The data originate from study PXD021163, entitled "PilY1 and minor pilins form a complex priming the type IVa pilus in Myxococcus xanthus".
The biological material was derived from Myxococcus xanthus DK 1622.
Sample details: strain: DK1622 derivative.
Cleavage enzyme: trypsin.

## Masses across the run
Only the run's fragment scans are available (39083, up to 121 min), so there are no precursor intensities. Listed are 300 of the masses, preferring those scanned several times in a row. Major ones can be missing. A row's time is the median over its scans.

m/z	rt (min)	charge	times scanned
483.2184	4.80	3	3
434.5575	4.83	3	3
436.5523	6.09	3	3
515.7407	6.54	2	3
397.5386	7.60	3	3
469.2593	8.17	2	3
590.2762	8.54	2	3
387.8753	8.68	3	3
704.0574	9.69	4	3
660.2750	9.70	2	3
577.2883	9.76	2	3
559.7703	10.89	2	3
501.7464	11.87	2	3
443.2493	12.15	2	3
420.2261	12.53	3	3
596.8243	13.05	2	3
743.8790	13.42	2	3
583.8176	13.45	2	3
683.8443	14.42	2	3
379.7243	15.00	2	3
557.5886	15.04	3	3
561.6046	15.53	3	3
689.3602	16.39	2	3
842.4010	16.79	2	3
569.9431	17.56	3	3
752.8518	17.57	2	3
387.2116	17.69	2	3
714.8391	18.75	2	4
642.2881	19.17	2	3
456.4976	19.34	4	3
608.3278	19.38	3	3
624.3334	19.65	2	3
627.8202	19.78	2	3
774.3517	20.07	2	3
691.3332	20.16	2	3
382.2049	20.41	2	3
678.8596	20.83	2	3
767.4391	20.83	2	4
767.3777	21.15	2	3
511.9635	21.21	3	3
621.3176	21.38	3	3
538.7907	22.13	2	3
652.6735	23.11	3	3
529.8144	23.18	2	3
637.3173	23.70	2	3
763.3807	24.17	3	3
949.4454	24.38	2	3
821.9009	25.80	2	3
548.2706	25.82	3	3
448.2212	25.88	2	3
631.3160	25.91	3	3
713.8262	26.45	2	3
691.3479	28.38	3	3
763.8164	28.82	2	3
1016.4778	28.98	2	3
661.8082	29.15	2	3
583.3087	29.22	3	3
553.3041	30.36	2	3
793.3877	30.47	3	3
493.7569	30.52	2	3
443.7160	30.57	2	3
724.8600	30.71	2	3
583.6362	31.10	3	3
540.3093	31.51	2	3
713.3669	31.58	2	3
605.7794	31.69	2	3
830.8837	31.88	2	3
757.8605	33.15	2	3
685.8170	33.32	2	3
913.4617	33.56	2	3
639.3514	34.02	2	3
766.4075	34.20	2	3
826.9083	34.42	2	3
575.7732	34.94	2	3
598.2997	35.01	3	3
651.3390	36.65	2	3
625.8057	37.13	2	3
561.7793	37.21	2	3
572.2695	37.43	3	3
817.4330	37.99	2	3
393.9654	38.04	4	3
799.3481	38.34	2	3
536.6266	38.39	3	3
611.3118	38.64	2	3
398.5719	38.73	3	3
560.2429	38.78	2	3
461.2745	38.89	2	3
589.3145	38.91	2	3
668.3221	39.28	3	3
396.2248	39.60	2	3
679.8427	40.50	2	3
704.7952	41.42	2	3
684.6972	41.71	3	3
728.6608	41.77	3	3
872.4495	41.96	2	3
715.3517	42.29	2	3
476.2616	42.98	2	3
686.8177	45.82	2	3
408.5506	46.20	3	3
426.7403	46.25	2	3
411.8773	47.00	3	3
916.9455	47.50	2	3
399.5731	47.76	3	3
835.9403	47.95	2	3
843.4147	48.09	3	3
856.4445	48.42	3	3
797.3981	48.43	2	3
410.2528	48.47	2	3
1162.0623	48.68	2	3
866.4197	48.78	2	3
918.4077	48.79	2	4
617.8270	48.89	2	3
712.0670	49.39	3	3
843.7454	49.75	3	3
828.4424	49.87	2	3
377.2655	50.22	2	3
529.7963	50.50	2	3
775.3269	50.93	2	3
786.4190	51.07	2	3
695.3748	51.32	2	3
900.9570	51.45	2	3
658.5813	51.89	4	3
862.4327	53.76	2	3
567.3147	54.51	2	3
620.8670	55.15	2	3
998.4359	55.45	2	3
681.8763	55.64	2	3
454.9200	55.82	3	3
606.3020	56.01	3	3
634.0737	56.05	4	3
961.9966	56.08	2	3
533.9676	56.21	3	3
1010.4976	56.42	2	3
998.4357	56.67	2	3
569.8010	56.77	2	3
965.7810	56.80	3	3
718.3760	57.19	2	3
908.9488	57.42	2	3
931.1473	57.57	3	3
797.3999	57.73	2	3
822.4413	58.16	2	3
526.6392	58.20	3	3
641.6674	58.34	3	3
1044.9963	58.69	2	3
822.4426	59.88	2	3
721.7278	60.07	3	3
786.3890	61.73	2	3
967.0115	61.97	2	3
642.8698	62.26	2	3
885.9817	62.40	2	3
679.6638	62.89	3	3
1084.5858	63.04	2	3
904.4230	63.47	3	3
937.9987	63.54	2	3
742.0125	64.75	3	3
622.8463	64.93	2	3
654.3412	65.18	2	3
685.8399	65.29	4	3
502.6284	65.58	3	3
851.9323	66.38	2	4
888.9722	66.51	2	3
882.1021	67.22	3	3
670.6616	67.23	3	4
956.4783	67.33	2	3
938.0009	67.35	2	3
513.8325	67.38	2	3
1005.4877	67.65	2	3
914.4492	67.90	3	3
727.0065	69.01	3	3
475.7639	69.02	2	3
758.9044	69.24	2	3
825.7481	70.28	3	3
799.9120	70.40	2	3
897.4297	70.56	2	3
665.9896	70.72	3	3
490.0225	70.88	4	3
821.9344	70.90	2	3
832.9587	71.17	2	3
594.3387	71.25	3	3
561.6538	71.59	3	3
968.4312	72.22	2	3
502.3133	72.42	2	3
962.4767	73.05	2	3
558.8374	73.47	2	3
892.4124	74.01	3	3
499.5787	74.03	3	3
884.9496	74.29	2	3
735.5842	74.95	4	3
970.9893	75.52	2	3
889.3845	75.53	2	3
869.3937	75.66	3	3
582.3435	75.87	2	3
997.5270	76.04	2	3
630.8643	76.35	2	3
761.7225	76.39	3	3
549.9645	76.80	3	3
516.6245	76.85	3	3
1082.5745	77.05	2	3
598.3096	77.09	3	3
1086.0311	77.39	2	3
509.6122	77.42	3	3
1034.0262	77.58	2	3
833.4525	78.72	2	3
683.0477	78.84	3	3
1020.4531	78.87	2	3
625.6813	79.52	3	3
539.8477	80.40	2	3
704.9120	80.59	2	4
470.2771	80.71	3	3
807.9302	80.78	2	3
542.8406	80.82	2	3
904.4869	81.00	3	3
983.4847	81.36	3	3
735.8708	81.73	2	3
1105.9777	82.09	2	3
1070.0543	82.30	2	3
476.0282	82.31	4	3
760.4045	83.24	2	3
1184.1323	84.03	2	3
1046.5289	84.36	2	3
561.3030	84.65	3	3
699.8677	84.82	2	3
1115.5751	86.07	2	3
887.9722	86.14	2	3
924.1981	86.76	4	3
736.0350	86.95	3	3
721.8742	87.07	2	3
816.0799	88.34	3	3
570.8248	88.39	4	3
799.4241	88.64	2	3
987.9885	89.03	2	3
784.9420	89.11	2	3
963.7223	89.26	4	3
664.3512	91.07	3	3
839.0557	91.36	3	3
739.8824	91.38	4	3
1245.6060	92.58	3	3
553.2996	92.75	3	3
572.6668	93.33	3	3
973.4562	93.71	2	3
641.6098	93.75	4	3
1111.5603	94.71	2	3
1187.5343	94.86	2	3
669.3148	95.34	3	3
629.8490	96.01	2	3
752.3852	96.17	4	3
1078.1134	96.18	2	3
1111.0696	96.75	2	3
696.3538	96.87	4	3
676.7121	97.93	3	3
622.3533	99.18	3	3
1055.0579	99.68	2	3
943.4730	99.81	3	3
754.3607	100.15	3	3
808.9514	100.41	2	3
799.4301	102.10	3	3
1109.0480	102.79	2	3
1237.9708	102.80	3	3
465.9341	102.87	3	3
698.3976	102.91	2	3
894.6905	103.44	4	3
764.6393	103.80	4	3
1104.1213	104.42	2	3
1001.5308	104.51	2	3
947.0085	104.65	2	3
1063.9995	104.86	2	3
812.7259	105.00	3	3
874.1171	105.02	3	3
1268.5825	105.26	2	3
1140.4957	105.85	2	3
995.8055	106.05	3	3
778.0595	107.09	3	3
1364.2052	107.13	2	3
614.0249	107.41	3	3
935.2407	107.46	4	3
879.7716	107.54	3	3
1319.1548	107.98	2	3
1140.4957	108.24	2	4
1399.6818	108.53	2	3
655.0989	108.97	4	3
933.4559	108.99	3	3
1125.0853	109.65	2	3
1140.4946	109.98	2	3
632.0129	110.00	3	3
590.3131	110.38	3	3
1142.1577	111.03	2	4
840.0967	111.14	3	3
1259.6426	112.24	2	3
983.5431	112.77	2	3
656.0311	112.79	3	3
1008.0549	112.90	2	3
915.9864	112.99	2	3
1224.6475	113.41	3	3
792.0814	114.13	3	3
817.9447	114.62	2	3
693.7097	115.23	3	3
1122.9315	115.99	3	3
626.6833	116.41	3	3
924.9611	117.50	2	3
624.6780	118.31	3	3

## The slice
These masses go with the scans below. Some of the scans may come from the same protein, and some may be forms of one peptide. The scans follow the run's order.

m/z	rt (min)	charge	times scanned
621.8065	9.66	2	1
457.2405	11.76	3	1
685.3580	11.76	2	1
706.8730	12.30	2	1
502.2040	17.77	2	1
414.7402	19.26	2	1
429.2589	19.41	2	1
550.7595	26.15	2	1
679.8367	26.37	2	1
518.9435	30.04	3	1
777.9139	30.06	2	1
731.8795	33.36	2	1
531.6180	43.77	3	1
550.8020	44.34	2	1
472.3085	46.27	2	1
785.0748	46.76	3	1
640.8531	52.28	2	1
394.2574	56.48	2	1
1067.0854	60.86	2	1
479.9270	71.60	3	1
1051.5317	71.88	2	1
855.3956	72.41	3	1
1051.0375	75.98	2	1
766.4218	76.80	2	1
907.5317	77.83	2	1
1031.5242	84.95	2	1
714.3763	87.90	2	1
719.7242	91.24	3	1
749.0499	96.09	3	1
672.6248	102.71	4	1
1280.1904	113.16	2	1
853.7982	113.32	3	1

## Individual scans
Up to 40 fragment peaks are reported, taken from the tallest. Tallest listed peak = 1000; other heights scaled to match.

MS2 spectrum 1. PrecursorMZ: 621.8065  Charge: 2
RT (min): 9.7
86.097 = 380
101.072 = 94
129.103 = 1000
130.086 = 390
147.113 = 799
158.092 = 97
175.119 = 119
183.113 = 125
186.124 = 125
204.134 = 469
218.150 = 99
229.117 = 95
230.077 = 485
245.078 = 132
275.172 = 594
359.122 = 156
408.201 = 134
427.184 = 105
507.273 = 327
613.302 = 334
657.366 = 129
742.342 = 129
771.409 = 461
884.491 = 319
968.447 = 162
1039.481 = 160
Candidate: GGDELNRPEAGK
Est. probability: 99%
Marked peaks: imm(L/I) = 86.097; y1-H2O = 129.103; y1-NH3 = 130.086; y1 = 147.113; y2-H2O = 186.124; y2 = 204.134; b3 = 230.077; int(DE) = 245.078; y3 = 275.172; b4 = 359.122; y9²⁺ = 507.273; prec-NH3²⁺ = 613.302; y6 = 657.366; b7 = 742.342; y7 = 771.409; y8 = 884.491; b9 = 968.447; b10 = 1039.481

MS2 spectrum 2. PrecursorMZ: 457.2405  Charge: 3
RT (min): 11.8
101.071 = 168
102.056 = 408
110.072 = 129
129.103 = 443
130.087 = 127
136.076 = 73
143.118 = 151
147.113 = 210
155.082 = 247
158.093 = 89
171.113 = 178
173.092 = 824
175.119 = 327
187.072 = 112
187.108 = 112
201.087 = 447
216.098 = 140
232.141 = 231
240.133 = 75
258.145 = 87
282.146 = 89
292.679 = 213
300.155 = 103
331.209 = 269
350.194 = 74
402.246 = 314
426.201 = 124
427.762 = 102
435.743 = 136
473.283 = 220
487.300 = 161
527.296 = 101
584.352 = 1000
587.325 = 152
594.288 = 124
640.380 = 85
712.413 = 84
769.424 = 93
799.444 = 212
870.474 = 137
Candidate: AEEGLASQPPSKR
Est. probability: 99%
Marked peaks: imm(Q) = 101.071; imm(E) = 102.056; int(GL-CO) = 143.118; y1-NH3 = 158.093; int(GL) = 171.113; a2 = 173.092; y1 = 175.119; int(EG) = 187.072; b2 = 201.087; int(SQ) = 216.098; int(PPS) = 282.146; y5²⁺ = 292.679; int(EGL) = 300.155; y8²⁺ = 435.743; y4 = 487.300; y5 = 584.352; y6 = 712.413; y7 = 799.444; y8 = 870.474

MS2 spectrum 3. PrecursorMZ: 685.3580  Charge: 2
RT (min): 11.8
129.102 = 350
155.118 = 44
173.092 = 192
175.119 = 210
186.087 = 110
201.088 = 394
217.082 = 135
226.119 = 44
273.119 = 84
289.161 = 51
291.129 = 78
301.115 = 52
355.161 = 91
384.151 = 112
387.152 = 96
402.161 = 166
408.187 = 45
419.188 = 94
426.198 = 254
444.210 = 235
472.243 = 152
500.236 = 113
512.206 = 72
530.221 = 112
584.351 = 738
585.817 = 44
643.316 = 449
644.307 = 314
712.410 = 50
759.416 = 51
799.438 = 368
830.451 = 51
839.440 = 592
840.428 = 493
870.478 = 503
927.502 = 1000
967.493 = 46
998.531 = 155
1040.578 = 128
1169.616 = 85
The same neutral mass as scan 2, at another charge and at about the same time. Recurring here: that scan's b2, y1, y5, y6, y7 and y8.
Candidate: AEEGLASQPPSKR
Est. probability: 99%
Marked peaks: a2 = 173.092; y1 = 175.119; b2 = 201.088; b4 = 387.152; a5 = 472.243; b5 = 500.236; y5 = 584.351; y6 = 712.410; y7 = 799.438; y8 = 870.478; y10 = 1040.578; y11 = 1169.616
Looks chimeric with: TDGQQPVPQENR (2+, m/z 684.83): b2 = 217.082; y2 = 289.161; b4 = 402.161; b5 = 530.221; y5 = 643.316; y7 = 839.440; y8 = 967.493

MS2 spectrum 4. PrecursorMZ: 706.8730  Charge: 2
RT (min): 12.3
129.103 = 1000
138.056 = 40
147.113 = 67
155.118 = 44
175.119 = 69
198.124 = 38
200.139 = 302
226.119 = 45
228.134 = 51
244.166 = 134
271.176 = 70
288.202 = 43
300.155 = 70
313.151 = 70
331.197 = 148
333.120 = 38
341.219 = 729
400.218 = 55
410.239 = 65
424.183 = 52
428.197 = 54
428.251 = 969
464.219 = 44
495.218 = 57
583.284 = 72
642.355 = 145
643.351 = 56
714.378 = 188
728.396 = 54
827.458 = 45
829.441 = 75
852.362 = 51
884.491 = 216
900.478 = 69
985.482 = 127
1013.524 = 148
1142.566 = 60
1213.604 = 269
Candidate: AKAEEGLASQPPSK
Est. probability: 99%
Marked peaks: y1-H2O = 129.103; y1 = 147.113; int(QP-CO) = 198.124; b2 = 200.139; int(QP) = 226.119; b3 = 271.176; int(EGL) = 300.155; int(SQP) = 313.151; y3 = 331.197; b4 = 400.218; y4-H2O = 410.239; y4 = 428.251; y7 = 714.378; y8 = 827.458; y10 = 1013.524; y11 = 1142.566; y12 = 1213.604

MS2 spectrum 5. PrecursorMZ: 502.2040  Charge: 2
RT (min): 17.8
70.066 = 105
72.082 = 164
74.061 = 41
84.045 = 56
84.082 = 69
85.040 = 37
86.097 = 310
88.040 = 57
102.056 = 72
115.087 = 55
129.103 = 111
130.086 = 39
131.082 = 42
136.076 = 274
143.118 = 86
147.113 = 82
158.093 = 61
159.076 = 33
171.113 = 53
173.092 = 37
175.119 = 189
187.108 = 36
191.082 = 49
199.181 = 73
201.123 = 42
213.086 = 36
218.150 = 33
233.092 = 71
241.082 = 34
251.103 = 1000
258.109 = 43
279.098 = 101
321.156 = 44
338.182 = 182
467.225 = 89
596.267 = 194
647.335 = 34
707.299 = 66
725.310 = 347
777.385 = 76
Candidate: DYEEEYR
Est. probability: 99%
Marked peaks: imm(E-H2O) = 84.045; a1 = 88.040; imm(E) = 102.056; imm(Y) = 136.076; y1-NH3 = 158.093; y1 = 175.119; a2 = 251.103; b2 = 279.098; y2-NH3 = 321.156; y2 = 338.182; y3 = 467.225; y4 = 596.267; y5-H2O = 707.299; y5 = 725.310

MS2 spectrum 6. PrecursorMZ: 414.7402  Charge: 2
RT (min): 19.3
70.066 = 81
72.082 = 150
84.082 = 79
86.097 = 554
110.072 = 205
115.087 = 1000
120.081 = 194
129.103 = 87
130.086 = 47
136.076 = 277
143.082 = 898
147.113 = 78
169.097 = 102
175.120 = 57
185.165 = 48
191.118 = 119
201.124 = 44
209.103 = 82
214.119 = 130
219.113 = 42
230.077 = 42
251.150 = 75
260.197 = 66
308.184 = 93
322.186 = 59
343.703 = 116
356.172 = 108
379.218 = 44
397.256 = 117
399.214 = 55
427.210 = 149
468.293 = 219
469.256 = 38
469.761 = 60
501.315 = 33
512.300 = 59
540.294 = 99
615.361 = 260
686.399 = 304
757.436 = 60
Candidate: AAAFAHLK
Est. probability: 99%
Marked peaks: imm(K-NH3) = 84.082; imm(L/I) = 86.097; imm(H) = 110.072; a2 = 115.087; imm(F) = 120.081; y1-H2O = 129.103; y1-NH3 = 130.086; b2 = 143.082; y1 = 147.113; int(AF-CO) = 191.118; int(AH) = 209.103; b3 = 214.119; int(AF) = 219.113; int(HL) = 251.150; y2 = 260.197; y5²⁺ = 308.184; int(AHL) = 322.186; y6²⁺ = 343.703; int(FAH) = 356.172; y7²⁺ = 379.218; y3 = 397.256; int(AFAH) = 427.210; y4 = 468.293; int(FAHL) = 469.256; y5 = 615.361; y6 = 686.399; y7 = 757.436

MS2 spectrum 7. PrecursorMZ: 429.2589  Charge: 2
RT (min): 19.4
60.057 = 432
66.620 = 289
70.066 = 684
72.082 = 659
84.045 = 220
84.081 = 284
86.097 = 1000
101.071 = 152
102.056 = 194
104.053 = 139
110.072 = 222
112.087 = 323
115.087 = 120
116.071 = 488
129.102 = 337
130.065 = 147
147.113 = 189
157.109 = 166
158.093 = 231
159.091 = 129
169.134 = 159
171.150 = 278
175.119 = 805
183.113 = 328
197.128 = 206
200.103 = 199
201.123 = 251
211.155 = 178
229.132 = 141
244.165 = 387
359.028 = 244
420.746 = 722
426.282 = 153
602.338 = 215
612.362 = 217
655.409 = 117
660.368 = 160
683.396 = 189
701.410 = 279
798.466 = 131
Candidate: RVVAWAR
Est. probability: 99%
Marked peaks: imm(V) = 72.082; imm(R-NH3) = 112.087; y1-H2O = 157.109; y1-NH3 = 158.093; imm(W) = 159.091; y1 = 175.119; y2-NH3 = 229.132; prec-NH3²⁺ = 420.746; b4 = 426.282; y5 = 602.338; b5 = 612.362; b6 = 683.396; y6 = 701.410

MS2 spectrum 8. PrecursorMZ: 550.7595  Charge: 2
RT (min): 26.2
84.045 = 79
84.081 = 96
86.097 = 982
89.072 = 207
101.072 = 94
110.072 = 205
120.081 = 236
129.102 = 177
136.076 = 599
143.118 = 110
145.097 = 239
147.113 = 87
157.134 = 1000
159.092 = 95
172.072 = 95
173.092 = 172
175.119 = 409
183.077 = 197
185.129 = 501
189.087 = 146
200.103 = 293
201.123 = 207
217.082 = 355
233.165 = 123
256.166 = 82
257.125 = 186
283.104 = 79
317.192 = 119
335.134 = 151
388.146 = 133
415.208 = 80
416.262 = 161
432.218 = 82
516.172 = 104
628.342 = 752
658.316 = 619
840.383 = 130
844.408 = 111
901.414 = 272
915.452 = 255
Candidate: AQGWPEDAAR
Est. probability: 99%
Marked peaks: imm(E-H2O) = 84.045; imm(Q) = 101.072; imm(W) = 159.092; y1 = 175.119; b2-NH3 = 183.077; b2 = 200.103; b3 = 257.125; y3 = 317.192; y4 = 432.218; y6 = 658.316; y8 = 901.414
Looks chimeric with: AIATDPDLQR (2+, m/z 550.29): b2 = 185.129; b3 = 256.166; y3 = 416.262; y5 = 628.342; y8 = 915.452

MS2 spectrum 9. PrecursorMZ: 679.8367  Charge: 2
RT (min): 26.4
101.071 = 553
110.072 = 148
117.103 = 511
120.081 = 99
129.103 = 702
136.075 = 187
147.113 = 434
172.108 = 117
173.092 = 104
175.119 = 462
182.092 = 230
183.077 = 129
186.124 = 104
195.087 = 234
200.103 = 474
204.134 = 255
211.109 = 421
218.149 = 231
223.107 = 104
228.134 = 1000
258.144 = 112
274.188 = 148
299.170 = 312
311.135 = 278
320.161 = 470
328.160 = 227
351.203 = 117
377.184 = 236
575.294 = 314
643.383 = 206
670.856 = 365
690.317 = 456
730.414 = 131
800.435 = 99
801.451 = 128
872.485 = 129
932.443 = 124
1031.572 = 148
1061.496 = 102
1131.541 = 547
Candidate: VQAQELN[+0.9840]SHFGK
Est. probability: 99%
Marked peaks: imm(Q) = 101.071; imm(H) = 110.072; imm(F) = 120.081; y1-H2O = 129.103; y1 = 147.113; y2-H2O = 186.124; y2 = 204.134; b2-NH3 = 211.109; b2 = 228.134; b3 = 299.170; int(QAQ) = 328.160; y3 = 351.203; y5 = 575.294; y6 = 690.317; y8 = 932.443; y10 = 1131.541

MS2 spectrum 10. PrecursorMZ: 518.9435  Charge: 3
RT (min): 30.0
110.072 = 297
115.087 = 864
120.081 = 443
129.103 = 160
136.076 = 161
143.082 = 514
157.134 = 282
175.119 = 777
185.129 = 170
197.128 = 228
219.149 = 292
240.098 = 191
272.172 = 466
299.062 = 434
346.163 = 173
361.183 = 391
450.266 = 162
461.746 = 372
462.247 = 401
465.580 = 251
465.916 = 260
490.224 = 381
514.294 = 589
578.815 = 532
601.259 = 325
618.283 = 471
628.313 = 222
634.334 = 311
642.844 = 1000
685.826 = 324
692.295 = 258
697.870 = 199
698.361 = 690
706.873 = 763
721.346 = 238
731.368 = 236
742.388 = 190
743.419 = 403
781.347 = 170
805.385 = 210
Candidate: AAQQEQRPALWTR
Est. probability: 99%
Marked peaks: a2 = 115.087; b2 = 143.082; int(AL-CO) = 157.134; y1 = 175.119; int(AL) = 185.129; y7²⁺ = 450.266; y3 = 462.247; y8²⁺ = 514.294; y9²⁺ = 578.815; y10-NH3²⁺ = 634.334; y10²⁺ = 642.844; y11-H2O²⁺ = 697.870; y11-NH3²⁺ = 698.361; y11²⁺ = 706.873; y12²⁺ = 742.388; y6 = 743.419

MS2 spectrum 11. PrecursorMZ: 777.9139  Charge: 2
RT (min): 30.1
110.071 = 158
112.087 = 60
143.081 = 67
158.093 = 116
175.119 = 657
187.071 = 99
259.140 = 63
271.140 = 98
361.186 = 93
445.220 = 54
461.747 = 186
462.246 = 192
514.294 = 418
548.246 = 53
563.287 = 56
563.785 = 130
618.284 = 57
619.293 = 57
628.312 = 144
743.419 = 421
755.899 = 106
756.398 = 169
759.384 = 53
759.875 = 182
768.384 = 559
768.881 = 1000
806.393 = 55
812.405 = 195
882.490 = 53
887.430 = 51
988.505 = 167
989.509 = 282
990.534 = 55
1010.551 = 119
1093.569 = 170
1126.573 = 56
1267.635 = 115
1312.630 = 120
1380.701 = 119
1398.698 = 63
Same neutral mass as scan 10, at another charge and at about the same time. The peaks in common include that scan's b2, y1, y3, y6 and y8²⁺.
Candidate: AAQQEQRPALWTR
Est. probability: 99%
Marked peaks: imm(R-NH3) = 112.087; b2 = 143.081; y1-NH3 = 158.093; y1 = 175.119; y2-NH3 = 259.140; b3 = 271.140; y3-NH3 = 445.220; y3 = 462.246; y8²⁺ = 514.294; y6 = 743.419; b7 = 812.405; y7-NH3 = 882.490; y8-NH3 = 1010.551; b10 = 1093.569; b12 = 1380.701

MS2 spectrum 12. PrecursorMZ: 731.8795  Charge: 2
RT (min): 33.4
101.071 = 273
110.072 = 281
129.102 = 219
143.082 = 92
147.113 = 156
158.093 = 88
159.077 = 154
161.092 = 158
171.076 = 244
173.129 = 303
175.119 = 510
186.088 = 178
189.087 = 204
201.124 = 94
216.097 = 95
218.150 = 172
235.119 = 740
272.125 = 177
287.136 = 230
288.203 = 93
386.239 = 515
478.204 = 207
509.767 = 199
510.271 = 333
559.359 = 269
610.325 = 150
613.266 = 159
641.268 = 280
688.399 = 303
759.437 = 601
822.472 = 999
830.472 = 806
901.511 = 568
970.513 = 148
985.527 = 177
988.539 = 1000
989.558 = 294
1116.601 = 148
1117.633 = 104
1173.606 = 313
Candidate: TSTGQSAAAEATVLR
Est. probability: 99%
Marked peaks: imm(Q) = 101.071; int(AA) = 143.082; y1-NH3 = 158.093; int(TG) = 159.077; a2 = 161.092; b2-H2O = 171.076; int(TV-CO) = 173.129; y1 = 175.119; int(GQ) = 186.088; b2 = 189.087; int(TV) = 201.124; int(QS) = 216.097; b3-H2O = 272.125; int(TGQ) = 287.136; y2 = 288.203; y5 = 559.359; y6 = 688.399; y7 = 759.437; y8 = 830.472; y9 = 901.511; y10 = 988.539; y11 = 1116.601

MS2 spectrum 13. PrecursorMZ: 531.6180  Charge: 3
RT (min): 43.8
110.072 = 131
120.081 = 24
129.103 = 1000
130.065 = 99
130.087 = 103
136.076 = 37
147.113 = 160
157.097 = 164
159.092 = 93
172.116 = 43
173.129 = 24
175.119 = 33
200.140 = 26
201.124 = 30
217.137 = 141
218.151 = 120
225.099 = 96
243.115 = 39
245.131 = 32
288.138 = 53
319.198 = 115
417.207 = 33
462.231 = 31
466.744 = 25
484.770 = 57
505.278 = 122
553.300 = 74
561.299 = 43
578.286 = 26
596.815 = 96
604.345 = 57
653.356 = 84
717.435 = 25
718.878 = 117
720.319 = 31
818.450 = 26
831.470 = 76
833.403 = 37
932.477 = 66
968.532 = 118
Candidate: GVMLSHHNLVWTAK
Est. probability: 99%
Marked peaks: imm(H) = 110.072; a2 = 129.103; y1-NH3 = 130.087; y1 = 147.113; b2 = 157.097; imm(W) = 159.092; y2-H2O = 200.140; y2-NH3 = 201.124; int(ML-CO) = 217.137; y2 = 218.151; int(SH) = 225.099; int(ML) = 245.131; b3 = 288.138; y3 = 319.198; y8²⁺ = 484.770; y4 = 505.278; y9²⁺ = 553.300; y10²⁺ = 596.815; y5 = 604.345; y11²⁺ = 653.356; y6 = 717.435; y12²⁺ = 718.878; y7 = 831.470; y8 = 968.532

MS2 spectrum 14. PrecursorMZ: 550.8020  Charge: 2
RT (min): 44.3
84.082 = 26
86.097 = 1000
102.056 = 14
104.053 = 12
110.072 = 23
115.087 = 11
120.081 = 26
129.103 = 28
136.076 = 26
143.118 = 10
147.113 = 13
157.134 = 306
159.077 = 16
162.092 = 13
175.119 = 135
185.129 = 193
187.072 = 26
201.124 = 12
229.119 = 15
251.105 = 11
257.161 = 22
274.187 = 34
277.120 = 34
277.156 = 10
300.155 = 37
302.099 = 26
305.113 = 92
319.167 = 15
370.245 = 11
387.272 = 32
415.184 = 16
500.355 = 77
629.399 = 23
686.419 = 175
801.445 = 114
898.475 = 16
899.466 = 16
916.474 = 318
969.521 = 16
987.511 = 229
Candidate: IADDGELLVR
Est. probability: 99%
Marked peaks: imm(L/I) = 86.097; imm(E) = 102.056; a2 = 157.134; int(AD-CO) = 159.077; y1 = 175.119; b2 = 185.129; int(AD) = 187.072; y2-NH3 = 257.161; y2 = 274.187; b3 = 300.155; int(ADD) = 302.099; y3-NH3 = 370.245; y3 = 387.272; b4 = 415.184; y4 = 500.355; y5 = 629.399; y6 = 686.419; y7 = 801.445; y8 = 916.474; y9 = 987.511

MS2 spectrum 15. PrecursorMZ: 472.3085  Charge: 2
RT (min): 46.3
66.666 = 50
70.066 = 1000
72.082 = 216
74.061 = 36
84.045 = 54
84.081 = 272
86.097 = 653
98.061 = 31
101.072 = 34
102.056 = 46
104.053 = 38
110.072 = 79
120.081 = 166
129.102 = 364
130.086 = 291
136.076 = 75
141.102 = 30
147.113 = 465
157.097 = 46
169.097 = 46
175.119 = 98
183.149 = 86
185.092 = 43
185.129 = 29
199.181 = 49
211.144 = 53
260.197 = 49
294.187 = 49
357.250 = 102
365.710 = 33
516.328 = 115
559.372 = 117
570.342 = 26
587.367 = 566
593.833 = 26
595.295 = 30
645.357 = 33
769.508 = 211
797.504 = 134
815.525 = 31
Candidate: RLVFAPLK
Est. probability: 99%
Marked peaks: imm(P) = 70.066; imm(V) = 72.082; imm(K-NH3) = 84.081; imm(L/I) = 86.097; imm(F) = 120.081; y1-H2O = 129.102; y1-NH3 = 130.086; int(AP-CO) = 141.102; y1 = 147.113; int(AP) = 169.097; int(PL-CO) = 183.149; int(PL) = 211.144; y2 = 260.197; b5²⁺ = 294.187; y3 = 357.250; b4 = 516.328; a5 = 559.372; b5-NH3 = 570.342; b5 = 587.367; a7 = 769.508; b7 = 797.504

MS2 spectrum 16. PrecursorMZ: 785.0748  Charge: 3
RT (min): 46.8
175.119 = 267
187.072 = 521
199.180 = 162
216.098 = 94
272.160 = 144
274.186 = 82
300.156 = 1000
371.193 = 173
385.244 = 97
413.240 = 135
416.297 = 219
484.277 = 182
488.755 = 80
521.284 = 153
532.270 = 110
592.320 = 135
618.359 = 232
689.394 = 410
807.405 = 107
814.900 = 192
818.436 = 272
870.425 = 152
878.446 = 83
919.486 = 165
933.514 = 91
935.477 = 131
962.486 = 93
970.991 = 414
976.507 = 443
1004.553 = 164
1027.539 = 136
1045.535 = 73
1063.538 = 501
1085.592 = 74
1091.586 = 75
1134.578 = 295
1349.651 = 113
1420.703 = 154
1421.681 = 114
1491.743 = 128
Candidate: GELIAIQHAASQASGTEASDLKR
Est. probability: 99%
Marked peaks: y1 = 175.119; b2 = 187.072; int(SQ) = 216.098; a3 = 272.160; b3 = 300.156; a4 = 385.244; b4 = 413.240; y3 = 416.297; b5 = 484.277; y9²⁺ = 488.755; y10²⁺ = 532.270; y5 = 618.359; y6 = 689.394; y16²⁺ = 814.900; y7 = 818.436; y17-NH3²⁺ = 870.425; y8 = 919.486; b9 = 933.514; y18²⁺ = 935.477; y19-NH3²⁺ = 962.486; y19²⁺ = 970.991; y9 = 976.507; b10 = 1004.553; y20²⁺ = 1027.539; y10-H2O = 1045.535; y10 = 1063.538; b11 = 1091.586; y11 = 1134.578; y14 = 1420.703; y15 = 1491.743

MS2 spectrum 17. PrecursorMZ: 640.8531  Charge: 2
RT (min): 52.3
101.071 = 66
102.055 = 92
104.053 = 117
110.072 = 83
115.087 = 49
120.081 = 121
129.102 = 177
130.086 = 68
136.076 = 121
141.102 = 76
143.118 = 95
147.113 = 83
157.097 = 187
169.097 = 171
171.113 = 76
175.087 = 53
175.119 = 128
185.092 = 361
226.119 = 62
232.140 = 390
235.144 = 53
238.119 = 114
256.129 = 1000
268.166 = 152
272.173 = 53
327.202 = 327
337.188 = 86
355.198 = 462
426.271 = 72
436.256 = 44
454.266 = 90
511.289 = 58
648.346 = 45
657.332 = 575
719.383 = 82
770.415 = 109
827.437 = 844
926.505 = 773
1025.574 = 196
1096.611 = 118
Candidate: SPAVVGLPNVDGR
Est. probability: 99%
Marked peaks: int(PA-CO) = 141.102; int(AV-CO) = 143.118; a2 = 157.097; int(PA) = 169.097; int(AV) = 171.113; y1 = 175.119; b2 = 185.092; y2 = 232.140; b3-H2O = 238.119; b3 = 256.129; int(PAV) = 268.166; a4 = 327.202; b4-H2O = 337.188; b4 = 355.198; a5 = 426.271; b5-H2O = 436.256; b5 = 454.266; b6 = 511.289; y6 = 657.332; y7 = 770.415; y8 = 827.437; y9 = 926.505; y10 = 1025.574; y11 = 1096.611

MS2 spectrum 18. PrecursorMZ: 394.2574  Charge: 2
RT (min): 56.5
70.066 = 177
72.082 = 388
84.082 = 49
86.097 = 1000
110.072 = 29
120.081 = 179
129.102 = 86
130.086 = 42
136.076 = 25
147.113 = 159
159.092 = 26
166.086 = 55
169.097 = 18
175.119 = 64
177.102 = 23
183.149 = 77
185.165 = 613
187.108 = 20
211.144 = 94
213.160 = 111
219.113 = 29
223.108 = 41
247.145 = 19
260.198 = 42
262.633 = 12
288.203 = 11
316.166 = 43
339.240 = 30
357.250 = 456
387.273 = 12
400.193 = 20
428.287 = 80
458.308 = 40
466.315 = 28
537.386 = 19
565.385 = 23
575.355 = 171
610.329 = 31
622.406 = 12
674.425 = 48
Compared with scan 15, this peptide measures about 156.10 Da lighter. Recurring here: that scan's y1, y2 and y3.
Candidate: LVFAPLK
Est. probability: 99%
Marked peaks: imm(P) = 70.066; imm(V) = 72.082; imm(K-NH3) = 84.082; imm(L/I) = 86.097; imm(F) = 120.081; y1-H2O = 129.102; y1-NH3 = 130.086; y1 = 147.113; int(AP) = 169.097; int(PL-CO) = 183.149; a2 = 185.165; int(PL) = 211.144; b2 = 213.160; int(FA) = 219.113; int(VF) = 247.145; y2 = 260.198; int(FAP) = 316.166; y3-H2O = 339.240; y3 = 357.250; y4 = 428.287; y5 = 575.355; y6 = 674.425

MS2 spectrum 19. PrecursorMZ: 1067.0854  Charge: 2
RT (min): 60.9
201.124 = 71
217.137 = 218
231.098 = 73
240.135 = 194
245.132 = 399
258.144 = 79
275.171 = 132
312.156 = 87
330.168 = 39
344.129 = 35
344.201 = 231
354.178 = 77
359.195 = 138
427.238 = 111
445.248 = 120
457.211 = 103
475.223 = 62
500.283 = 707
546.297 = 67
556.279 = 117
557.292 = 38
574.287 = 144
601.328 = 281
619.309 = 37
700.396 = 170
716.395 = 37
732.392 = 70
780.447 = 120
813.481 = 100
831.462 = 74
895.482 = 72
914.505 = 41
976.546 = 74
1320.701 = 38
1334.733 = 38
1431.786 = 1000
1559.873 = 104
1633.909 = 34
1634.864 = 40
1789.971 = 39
Candidate: MLVTEKPTGSLYIVTPQGAK
Est. probability: 99%
Marked peaks: y2-NH3 = 201.124; a2 = 217.137; int(TE) = 231.098; b2 = 245.132; y3-NH3 = 258.144; y3 = 275.171; int(VTE-H2O) = 312.156; int(VTE) = 330.168; b3 = 344.201; int(PQGA) = 354.178; int(TEK) = 359.195; b4-H2O = 427.238; b4 = 445.248; y5 = 500.283; a5 = 546.297; b5-H2O = 556.279; b5 = 574.287; y6 = 601.328; int(PTGSLY) = 619.309; y7 = 700.396; y14²⁺ = 716.395; y15²⁺ = 780.447; y8 = 813.481; y17²⁺ = 895.482; y9 = 976.546; b12 = 1320.701; y13 = 1334.733; y14 = 1431.786; y15 = 1559.873; y17 = 1789.971

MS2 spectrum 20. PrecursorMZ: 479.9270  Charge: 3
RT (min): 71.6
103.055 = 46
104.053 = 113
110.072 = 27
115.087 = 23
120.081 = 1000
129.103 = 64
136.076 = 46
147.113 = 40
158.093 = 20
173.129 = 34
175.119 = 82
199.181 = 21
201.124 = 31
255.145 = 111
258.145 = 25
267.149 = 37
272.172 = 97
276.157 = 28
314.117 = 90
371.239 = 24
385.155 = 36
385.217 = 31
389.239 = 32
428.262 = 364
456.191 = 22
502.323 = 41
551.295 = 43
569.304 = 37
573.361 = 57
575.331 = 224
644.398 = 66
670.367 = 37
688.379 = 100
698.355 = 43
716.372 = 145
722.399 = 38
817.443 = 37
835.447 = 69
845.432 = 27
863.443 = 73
Candidate: EVRPSFFFGVPR
Est. probability: 99%
Marked peaks: imm(F) = 120.081; y1-NH3 = 158.093; y1 = 175.119; a2 = 201.124; y2-NH3 = 255.145; y2 = 272.172; y3 = 371.239; b3 = 385.217; y4 = 428.262; b5-H2O = 551.295; b5 = 569.304; y5 = 575.331; a6 = 688.379; b6-H2O = 698.355; b6 = 716.372; y6 = 722.399; a7 = 835.447; b7-H2O = 845.432; b7 = 863.443

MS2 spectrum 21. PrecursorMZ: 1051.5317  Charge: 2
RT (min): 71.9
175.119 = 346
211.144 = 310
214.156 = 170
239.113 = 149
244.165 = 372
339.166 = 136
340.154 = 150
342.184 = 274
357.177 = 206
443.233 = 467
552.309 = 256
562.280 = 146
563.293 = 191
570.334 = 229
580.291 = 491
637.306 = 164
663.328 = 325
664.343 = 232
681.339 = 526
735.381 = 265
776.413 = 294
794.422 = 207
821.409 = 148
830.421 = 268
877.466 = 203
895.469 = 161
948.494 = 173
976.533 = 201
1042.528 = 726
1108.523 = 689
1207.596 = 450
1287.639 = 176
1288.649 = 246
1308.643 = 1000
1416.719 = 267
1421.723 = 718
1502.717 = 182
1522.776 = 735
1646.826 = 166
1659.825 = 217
Candidate: QLDVTEN[+0.9840]TLTDEGQSLLPK
Est. probability: 55%
Other possibilities: none of these, 45%
Marked peaks: a2 = 214.156; y2 = 244.165; b3-H2O = 339.166; b3-NH3 = 340.154; b3 = 357.177; prec-H2O²⁺ = 1042.528; y13 = 1416.719; y15 = 1646.826

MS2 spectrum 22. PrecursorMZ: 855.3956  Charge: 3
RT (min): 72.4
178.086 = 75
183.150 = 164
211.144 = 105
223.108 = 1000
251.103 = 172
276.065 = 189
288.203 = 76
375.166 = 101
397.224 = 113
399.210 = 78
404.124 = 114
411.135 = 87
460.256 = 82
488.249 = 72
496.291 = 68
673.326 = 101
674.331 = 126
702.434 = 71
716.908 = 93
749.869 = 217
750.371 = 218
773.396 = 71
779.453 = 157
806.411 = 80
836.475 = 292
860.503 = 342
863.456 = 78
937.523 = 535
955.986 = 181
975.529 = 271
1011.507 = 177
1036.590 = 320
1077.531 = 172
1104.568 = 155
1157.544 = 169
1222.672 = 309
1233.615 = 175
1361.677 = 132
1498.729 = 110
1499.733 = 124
Candidate: none found
Seems to contain ions of: GGYPIWVTGPALVHSR (2+, m/z 855.46): b4 = 375.166; y3 = 399.210; b5 = 488.249; b6 = 674.331; b7 = 773.396; y7 = 779.453; y8 = 836.475; y9 = 937.523; y10 = 1036.590; y11 = 1222.672

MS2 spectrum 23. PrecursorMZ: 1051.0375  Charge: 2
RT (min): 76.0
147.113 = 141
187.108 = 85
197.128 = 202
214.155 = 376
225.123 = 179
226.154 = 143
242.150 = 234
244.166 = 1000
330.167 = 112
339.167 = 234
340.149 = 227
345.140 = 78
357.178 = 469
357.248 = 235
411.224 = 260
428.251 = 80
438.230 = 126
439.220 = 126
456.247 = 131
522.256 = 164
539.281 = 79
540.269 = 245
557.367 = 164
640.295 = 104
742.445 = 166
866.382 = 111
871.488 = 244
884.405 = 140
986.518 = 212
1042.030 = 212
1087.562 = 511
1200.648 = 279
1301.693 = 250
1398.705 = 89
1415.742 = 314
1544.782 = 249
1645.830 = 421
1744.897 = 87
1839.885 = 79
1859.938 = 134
Candidate: QLDVTENTLTDEGQSLLPK
Est. probability: 99%
Marked peaks: y1 = 147.113; a2 = 214.155; b2-NH3 = 225.123; y2-H2O = 226.154; b2 = 242.150; y2 = 244.166; int(VTE) = 330.167; b3-H2O = 339.167; b3-NH3 = 340.149; int(TEN) = 345.140; b3 = 357.178; y3 = 357.248; a4 = 428.251; b4-H2O = 438.230; b4-NH3 = 439.220; b4 = 456.247; b5-H2O = 539.281; b5-NH3 = 540.269; y5 = 557.367; y7 = 742.445; y8 = 871.488; b8-NH3 = 884.405; y9 = 986.518; prec-H2O²⁺ = 1042.030; y10 = 1087.562; y11 = 1200.648; y12 = 1301.693; y13-NH3 = 1398.705; y13 = 1415.742; y14 = 1544.782; y15 = 1645.830; y16 = 1744.897; b17-H2O = 1839.885; y17 = 1859.938

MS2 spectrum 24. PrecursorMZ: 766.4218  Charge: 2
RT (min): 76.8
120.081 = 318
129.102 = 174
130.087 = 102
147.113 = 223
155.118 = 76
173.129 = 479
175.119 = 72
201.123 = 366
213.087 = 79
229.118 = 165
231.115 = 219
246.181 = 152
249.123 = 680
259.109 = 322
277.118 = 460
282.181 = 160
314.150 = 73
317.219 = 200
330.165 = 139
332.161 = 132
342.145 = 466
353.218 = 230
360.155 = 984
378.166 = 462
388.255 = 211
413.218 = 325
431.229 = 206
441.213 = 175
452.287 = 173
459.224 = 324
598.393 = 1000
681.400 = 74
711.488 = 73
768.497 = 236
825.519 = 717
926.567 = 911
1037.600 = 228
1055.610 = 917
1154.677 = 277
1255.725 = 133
Candidate: EFTVETGGLPLAAVK
Est. probability: 99%
Marked peaks: imm(F) = 120.081; y1-H2O = 129.102; y1-NH3 = 130.087; y1 = 147.113; int(TV-CO) = 173.129; int(TV) = 201.123; int(VE) = 229.118; y2 = 246.181; a2 = 249.123; b2-H2O = 259.109; b2 = 277.118; int(PLA) = 282.181; y3 = 317.219; int(TVE) = 330.165; int(PLAA) = 353.218; b3-H2O = 360.155; b3 = 378.166; y4 = 388.255; int(PLAAV) = 452.287; b4-H2O = 459.224; y6 = 598.393; y8 = 768.497; y9 = 825.519; y10 = 926.567; y11-H2O = 1037.600; y11 = 1055.610; y12 = 1154.677; y13 = 1255.725

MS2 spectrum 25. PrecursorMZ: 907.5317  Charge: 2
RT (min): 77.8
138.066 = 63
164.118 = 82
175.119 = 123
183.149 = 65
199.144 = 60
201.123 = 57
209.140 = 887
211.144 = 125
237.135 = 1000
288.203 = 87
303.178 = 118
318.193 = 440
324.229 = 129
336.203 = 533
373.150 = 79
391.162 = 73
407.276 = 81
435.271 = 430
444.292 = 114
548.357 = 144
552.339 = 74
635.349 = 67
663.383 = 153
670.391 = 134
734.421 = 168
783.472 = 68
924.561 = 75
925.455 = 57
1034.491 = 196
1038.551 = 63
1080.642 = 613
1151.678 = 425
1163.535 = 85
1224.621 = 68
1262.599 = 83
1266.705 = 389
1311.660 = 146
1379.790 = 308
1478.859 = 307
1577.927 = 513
Candidate: HVVVIDAPTVLPEGVLR
Est. probability: 99%
Marked peaks: y1 = 175.119; int(LP-CO) = 183.149; int(VV) = 199.144; int(TV) = 201.123; a2 = 209.140; int(LP) = 211.144; b2 = 237.135; y2 = 288.203; b3-H2O = 318.193; b3 = 336.203; a4 = 407.276; b4 = 435.271; y4 = 444.292; b5 = 548.357; b6 = 663.383; y6 = 670.391; b7 = 734.421; y7 = 783.472; y10 = 1080.642; y11 = 1151.678; y12 = 1266.705; y13 = 1379.790; y14 = 1478.859; y15 = 1577.927

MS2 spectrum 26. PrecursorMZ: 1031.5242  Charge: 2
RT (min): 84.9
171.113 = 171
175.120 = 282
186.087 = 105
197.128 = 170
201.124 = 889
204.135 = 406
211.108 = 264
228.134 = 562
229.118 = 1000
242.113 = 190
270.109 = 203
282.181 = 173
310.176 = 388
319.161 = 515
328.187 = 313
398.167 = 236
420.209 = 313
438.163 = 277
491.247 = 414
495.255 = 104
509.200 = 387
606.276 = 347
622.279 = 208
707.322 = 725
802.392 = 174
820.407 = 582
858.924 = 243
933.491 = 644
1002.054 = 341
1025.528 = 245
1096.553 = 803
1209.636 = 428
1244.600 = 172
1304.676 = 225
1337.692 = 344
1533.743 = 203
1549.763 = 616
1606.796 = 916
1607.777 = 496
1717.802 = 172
Candidate: EVVQGPDGALYLLTDATN[+0.9840]GK
Est. probability: 99%
Marked peaks: int(QG) = 186.087; a2 = 201.124; y2 = 204.135; b2-H2O = 211.108; int(VQ) = 228.134; b2 = 229.118; int(GPD) = 270.109; b3-H2O = 310.176; y3 = 319.161; b3 = 328.187; int(QGPD) = 398.167; y4 = 420.209; y5 = 491.247; b5-H2O = 495.255; y6 = 606.276; y7 = 707.322; y8-H2O = 802.392; y8 = 820.407; y17-H2O²⁺ = 858.924; y9 = 933.491; y10 = 1096.553; y11 = 1209.636; y13 = 1337.692; y15 = 1549.763; y16 = 1606.796

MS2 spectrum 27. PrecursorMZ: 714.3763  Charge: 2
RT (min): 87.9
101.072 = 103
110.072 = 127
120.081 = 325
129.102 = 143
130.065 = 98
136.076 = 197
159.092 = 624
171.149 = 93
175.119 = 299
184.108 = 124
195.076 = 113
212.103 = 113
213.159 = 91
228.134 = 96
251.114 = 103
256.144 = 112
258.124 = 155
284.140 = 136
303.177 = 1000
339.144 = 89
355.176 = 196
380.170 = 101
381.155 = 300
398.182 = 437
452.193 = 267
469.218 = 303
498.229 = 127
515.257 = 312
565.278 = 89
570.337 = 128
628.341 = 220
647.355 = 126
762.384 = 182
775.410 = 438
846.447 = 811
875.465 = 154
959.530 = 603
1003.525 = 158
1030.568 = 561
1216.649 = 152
Candidate: NPWAIAFLPDQR
Est. probability: 99%
Marked peaks: imm(Q) = 101.072; imm(F) = 120.081; imm(W) = 159.092; y1 = 175.119; a2 = 184.108; b2-NH3 = 195.076; b2 = 212.103; int(PW-CO) = 256.144; int(WA) = 258.124; int(PW) = 284.140; y2 = 303.177; int(PWA) = 355.176; b3-H2O = 380.170; b3-NH3 = 381.155; b3 = 398.182; b4-NH3 = 452.193; b4 = 469.218; y4-NH3 = 498.229; y4 = 515.257; b5-NH3 = 565.278; y5 = 628.341; y6 = 775.410; y7 = 846.447; y8 = 959.530; y9 = 1030.568; y10 = 1216.649

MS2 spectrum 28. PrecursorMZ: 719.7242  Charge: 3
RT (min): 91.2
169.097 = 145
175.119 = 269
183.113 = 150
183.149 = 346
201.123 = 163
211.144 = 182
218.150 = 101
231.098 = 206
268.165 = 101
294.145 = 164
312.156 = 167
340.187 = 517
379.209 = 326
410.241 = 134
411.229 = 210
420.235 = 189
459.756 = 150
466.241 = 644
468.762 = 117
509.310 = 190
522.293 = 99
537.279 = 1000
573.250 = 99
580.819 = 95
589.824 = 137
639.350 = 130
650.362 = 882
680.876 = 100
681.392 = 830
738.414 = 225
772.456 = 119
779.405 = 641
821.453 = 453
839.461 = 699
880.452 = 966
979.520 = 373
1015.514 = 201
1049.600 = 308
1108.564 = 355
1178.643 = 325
Candidate: VPAIQTQTPIEVTEIASGFR
Est. probability: 98%
Marked peaks: int(PA) = 169.097; y1 = 175.119; int(VT-H2O) = 183.113; int(PI-CO) = 183.149; int(VT) = 201.123; int(PI) = 211.144; int(TE) = 231.098; b3 = 268.165; int(PIE) = 340.187; y3 = 379.209; int(PAIQ) = 410.241; y4 = 466.241; b5 = 509.310; y5 = 537.279; int(PAIQTQ) = 639.350; y6 = 650.362; b7 = 738.414; y7 = 779.405; b8-H2O = 821.453; b8 = 839.461; y8 = 880.452; y9 = 979.520; b10 = 1049.600; y10 = 1108.564; b11 = 1178.643

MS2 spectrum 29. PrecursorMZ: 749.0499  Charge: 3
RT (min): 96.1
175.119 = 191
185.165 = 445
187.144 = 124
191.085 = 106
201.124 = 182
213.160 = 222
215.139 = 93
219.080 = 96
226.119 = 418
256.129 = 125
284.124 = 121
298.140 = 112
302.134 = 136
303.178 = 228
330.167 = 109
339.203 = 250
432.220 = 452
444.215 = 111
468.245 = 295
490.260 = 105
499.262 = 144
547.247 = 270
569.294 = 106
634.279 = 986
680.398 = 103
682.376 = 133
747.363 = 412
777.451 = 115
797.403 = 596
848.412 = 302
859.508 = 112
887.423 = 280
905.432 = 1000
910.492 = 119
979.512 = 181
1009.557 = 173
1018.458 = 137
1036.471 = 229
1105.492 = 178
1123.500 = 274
Candidate: VLPQLETLDISMGTLSDEGAR
Est. probability: 99%
Marked peaks: y1 = 175.119; a2 = 185.165; int(TL-CO) = 187.144; int(SM-CO) = 191.085; int(IS) = 201.124; b2 = 213.160; int(TL) = 215.139; int(SM) = 219.080; int(PQ) = 226.119; y3 = 303.178; int(TLD) = 330.167; int(LPQ) = 339.203; y4 = 432.220; y9-H2O²⁺ = 444.215; int(PQLE) = 468.245; y5 = 547.247; int(PQLET) = 569.294; y6 = 634.279; b6 = 680.398; int(PQLETL) = 682.376; y7 = 747.363; y8 = 848.412; y9-H2O = 887.423; y9 = 905.432; b9 = 1009.557; y10-H2O = 1018.458; y10 = 1036.471; y11-H2O = 1105.492; y11 = 1123.500

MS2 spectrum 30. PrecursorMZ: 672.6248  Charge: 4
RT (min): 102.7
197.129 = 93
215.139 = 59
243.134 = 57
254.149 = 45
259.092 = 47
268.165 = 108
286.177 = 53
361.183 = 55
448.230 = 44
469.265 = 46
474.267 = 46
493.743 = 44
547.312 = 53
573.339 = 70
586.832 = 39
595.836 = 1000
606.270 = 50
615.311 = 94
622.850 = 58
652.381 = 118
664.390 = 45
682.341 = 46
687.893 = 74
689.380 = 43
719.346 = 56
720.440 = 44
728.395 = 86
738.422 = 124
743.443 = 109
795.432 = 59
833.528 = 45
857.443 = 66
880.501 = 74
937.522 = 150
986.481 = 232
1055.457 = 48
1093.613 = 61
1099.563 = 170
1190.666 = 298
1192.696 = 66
Candidate: KTSPSNIEELLTALPGVGHAVVLGER
Est. probability: 99%
Marked peaks: int(LT-H2O) = 197.129; int(LT) = 215.139; int(IE) = 243.134; int(PGV) = 254.149; int(EE) = 259.092; int(LPG) = 268.165; int(LTA) = 286.177; y3 = 361.183; int(PGVGH) = 448.230; y9²⁺ = 469.265; y4 = 474.267; b9²⁺ = 493.743; y11²⁺ = 547.312; y5 = 573.339; y12-H2O²⁺ = 586.832; y12²⁺ = 595.836; b6 = 615.311; y13²⁺ = 652.381; y14²⁺ = 687.893; b7 = 728.395; y15²⁺ = 738.422; y7 = 743.443; b8 = 857.443; y8 = 880.501; y9 = 937.522; b9 = 986.481; y11 = 1093.613; b10 = 1099.563; y12 = 1190.666

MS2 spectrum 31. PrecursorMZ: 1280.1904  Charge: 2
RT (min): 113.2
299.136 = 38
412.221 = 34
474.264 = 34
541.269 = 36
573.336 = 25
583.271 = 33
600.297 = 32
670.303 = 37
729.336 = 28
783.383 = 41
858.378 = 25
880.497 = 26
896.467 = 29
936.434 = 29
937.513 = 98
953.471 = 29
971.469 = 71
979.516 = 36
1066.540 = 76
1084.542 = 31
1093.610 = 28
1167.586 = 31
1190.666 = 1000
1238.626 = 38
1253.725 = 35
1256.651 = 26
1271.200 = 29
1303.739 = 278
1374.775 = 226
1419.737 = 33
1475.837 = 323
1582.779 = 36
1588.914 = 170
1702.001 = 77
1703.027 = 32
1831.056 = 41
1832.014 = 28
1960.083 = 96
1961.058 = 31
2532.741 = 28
Against scan 30, the neutral mass is about 128.10 Da lighter. Recurring here: scan 30's y4, y5, y8, y9, y11 and y12. Moved by the same mass: that scan's b7 to 600.297 (b6 here), b8 to 729.336 (b7 here), b9 to 858.378 (b8 here), b10 to 971.469 (b9 here).
Candidate: TSPSNIEELLTALPGVGHAVVLGER
Est. probability: 99%
Marked peaks: int(PSN) = 299.136; int(PSNI) = 412.221; y4 = 474.264; y5 = 573.336; b6-NH3 = 583.271; b6 = 600.297; int(PSNIEE) = 670.303; b7 = 729.336; b8 = 858.378; y8 = 880.497; y9 = 937.513; b9-H2O = 953.471; b9 = 971.469; b10-H2O = 1066.540; b10 = 1084.542; y11 = 1093.610; b11-H2O = 1167.586; y12 = 1190.666; b12-H2O = 1238.626; b12 = 1256.651; prec-H2O²⁺ = 1271.200; y13 = 1303.739; y14 = 1374.775; y15 = 1475.837; y16 = 1588.914; y17 = 1702.001; y18 = 1831.056; y19 = 1960.083

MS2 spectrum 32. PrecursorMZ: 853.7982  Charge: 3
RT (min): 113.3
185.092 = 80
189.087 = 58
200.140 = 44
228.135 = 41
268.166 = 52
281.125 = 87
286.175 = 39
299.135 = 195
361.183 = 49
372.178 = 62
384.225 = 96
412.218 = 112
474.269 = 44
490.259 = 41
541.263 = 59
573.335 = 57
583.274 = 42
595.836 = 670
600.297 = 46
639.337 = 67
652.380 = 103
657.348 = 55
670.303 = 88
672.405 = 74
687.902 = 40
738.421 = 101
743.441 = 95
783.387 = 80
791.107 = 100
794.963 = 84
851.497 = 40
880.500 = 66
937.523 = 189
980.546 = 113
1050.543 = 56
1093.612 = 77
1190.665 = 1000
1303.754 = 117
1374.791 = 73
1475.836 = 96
Same neutral mass as scan 31, at another charge and at about the same time. Shared peaks include that scan's y5, y8, y9, y11, y12, y13, y14 and y15.
Candidate: TSPSNIEELLTALPGVGHAVVLGER
Est. probability: 99%
Marked peaks: int(SP) = 185.092; b2 = 189.087; int(NI-CO) = 200.140; int(NI) = 228.135; int(LPG) = 268.166; int(PSN-H2O) = 281.125; int(LTA) = 286.175; int(PSN) = 299.135; y3 = 361.183; int(IEE) = 372.178; int(PSNI) = 412.218; y4 = 474.269; int(PSNIE) = 541.263; y5 = 573.335; b6-NH3 = 583.274; y12²⁺ = 595.836; b6 = 600.297; y13²⁺ = 652.380; int(PSNIEE) = 670.303; y6 = 672.405; y14²⁺ = 687.902; y15²⁺ = 738.421; y7 = 743.441; y23³⁺ = 791.107; y16²⁺ = 794.963; y8 = 880.500; y9 = 937.523; y19²⁺ = 980.546; y11 = 1093.612; y12 = 1190.665; y13 = 1303.754; y14 = 1374.791; y15 = 1475.836

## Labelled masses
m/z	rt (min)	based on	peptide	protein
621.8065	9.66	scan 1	GGDELNRPEAGK	Lipoprotein (Q1DAB2)
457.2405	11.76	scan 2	AEEGLASQPPSKR	Long-chain-fatty-acid--CoA ligase (Q1D6L1)
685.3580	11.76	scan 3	AEEGLASQPPSKR	Long-chain-fatty-acid--CoA ligase (Q1D6L1)
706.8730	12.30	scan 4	AKAEEGLASQPPSK	Long-chain-fatty-acid--CoA ligase (Q1D6L1)
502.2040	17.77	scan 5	DYEEEYR	WGR domain protein (Q1D8C0)
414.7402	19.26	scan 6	AAAFAHLK	WGR domain protein (Q1D8C0)
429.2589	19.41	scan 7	RVVAWAR	Long-chain-fatty-acid--CoA ligase (Q1D6L1)
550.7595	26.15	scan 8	AQGWPEDAAR	Long-chain-fatty-acid--CoA ligase (Q1D6L1)
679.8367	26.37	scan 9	VQAQELN[+0.9840]SHFGK	Lipoprotein (Q1DAB2)
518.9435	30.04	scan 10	AAQQEQRPALWTR	Long-chain-fatty-acid--CoA ligase (Q1D6L1)
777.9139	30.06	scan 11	AAQQEQRPALWTR	Long-chain-fatty-acid--CoA ligase (Q1D6L1)
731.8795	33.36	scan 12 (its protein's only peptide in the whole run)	TSTGQSAAAEATVLR	Uncharacterized protein (Q1D1J4) (rests on one peptide)
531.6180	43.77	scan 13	GVMLSHHNLVWTAK	Long-chain-fatty-acid--CoA ligase (Q1D6L1)
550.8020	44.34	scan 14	IADDGELLVR	Long-chain-fatty-acid--CoA ligase (Q1D6L1)
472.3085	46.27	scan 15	RLVFAPLK	Long-chain-fatty-acid--CoA ligase (Q1D6L1)
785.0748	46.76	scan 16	GELIAIQHAASQASGTEASDLKR	WGR domain protein (Q1D8C0)
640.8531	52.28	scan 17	SPAVVGLPNVDGR	Lipoprotein (Q1DAB2)
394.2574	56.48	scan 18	LVFAPLK	Long-chain-fatty-acid--CoA ligase (Q1D6L1)
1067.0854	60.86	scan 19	MLVTEKPTGSLYIVTPQGAK	Lipoprotein (Q1DAB2)
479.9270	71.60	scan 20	EVRPSFFFGVPR	Long-chain-fatty-acid--CoA ligase (Q1D6L1)
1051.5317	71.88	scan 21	QLDVTEN[+0.9840]TLTDEGQSLLPK (uncertain)	WGR domain protein (Q1D8C0), if the peptide is right
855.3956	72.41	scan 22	no label	-
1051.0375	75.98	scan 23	QLDVTENTLTDEGQSLLPK	WGR domain protein (Q1D8C0)
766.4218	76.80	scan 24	EFTVETGGLPLAAVK	WGR domain protein (Q1D8C0)
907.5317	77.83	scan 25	HVVVIDAPTVLPEGVLR	Long-chain-fatty-acid--CoA ligase (Q1D6L1)
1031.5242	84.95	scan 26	EVVQGPDGALYLLTDATN[+0.9840]GK	Lipoprotein (Q1DAB2)
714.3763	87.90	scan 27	NPWAIAFLPDQR	Lipoprotein (Q1DAB2)
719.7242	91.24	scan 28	VPAIQTQTPIEVTEIASGFR	Lipoprotein (Q1DAB2)
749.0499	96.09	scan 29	VLPQLETLDISMGTLSDEGAR	WGR domain protein (Q1D8C0)
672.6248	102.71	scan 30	KTSPSNIEELLTALPGVGHAVVLGER	Long-chain-fatty-acid--CoA ligase (Q1D6L1)
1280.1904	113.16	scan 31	TSPSNIEELLTALPGVGHAVVLGER	Long-chain-fatty-acid--CoA ligase (Q1D6L1)
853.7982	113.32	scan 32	TSPSNIEELLTALPGVGHAVVLGER	Long-chain-fatty-acid--CoA ligase (Q1D6L1)

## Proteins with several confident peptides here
- Scans 1, 9, 17, 19, 26, 27 and 28: 7 peptides of Lipoprotein (MXAN_2188, Q1DAB2). These scans cover residues 148-212, 306-317, 371-382 and 476-495 of its 502 residues.
- Scans 2, 3, 4, 7, 8, 10, 11, 13, 14, 15, 18, 20, 25, 30, 31 and 32: 13 peptides of Long-chain-fatty-acid--CoA ligase (MXAN_3518, Q1D6L1). These scans cover residues 27-39, 145-161, 204-217, 274-285, 292-313, 342-349, 419-428, 483-508 and 529-538 of its 618 residues.
- Scans 5, 6, 16, 23, 24 and 29: 6 peptides of WGR domain protein (MXAN_2892, Q1D8C0). These scans cover residues 118-140, 295-309, 375-395, 401-427 and 439-445 of its 451 residues. Scan 21 may belong here too.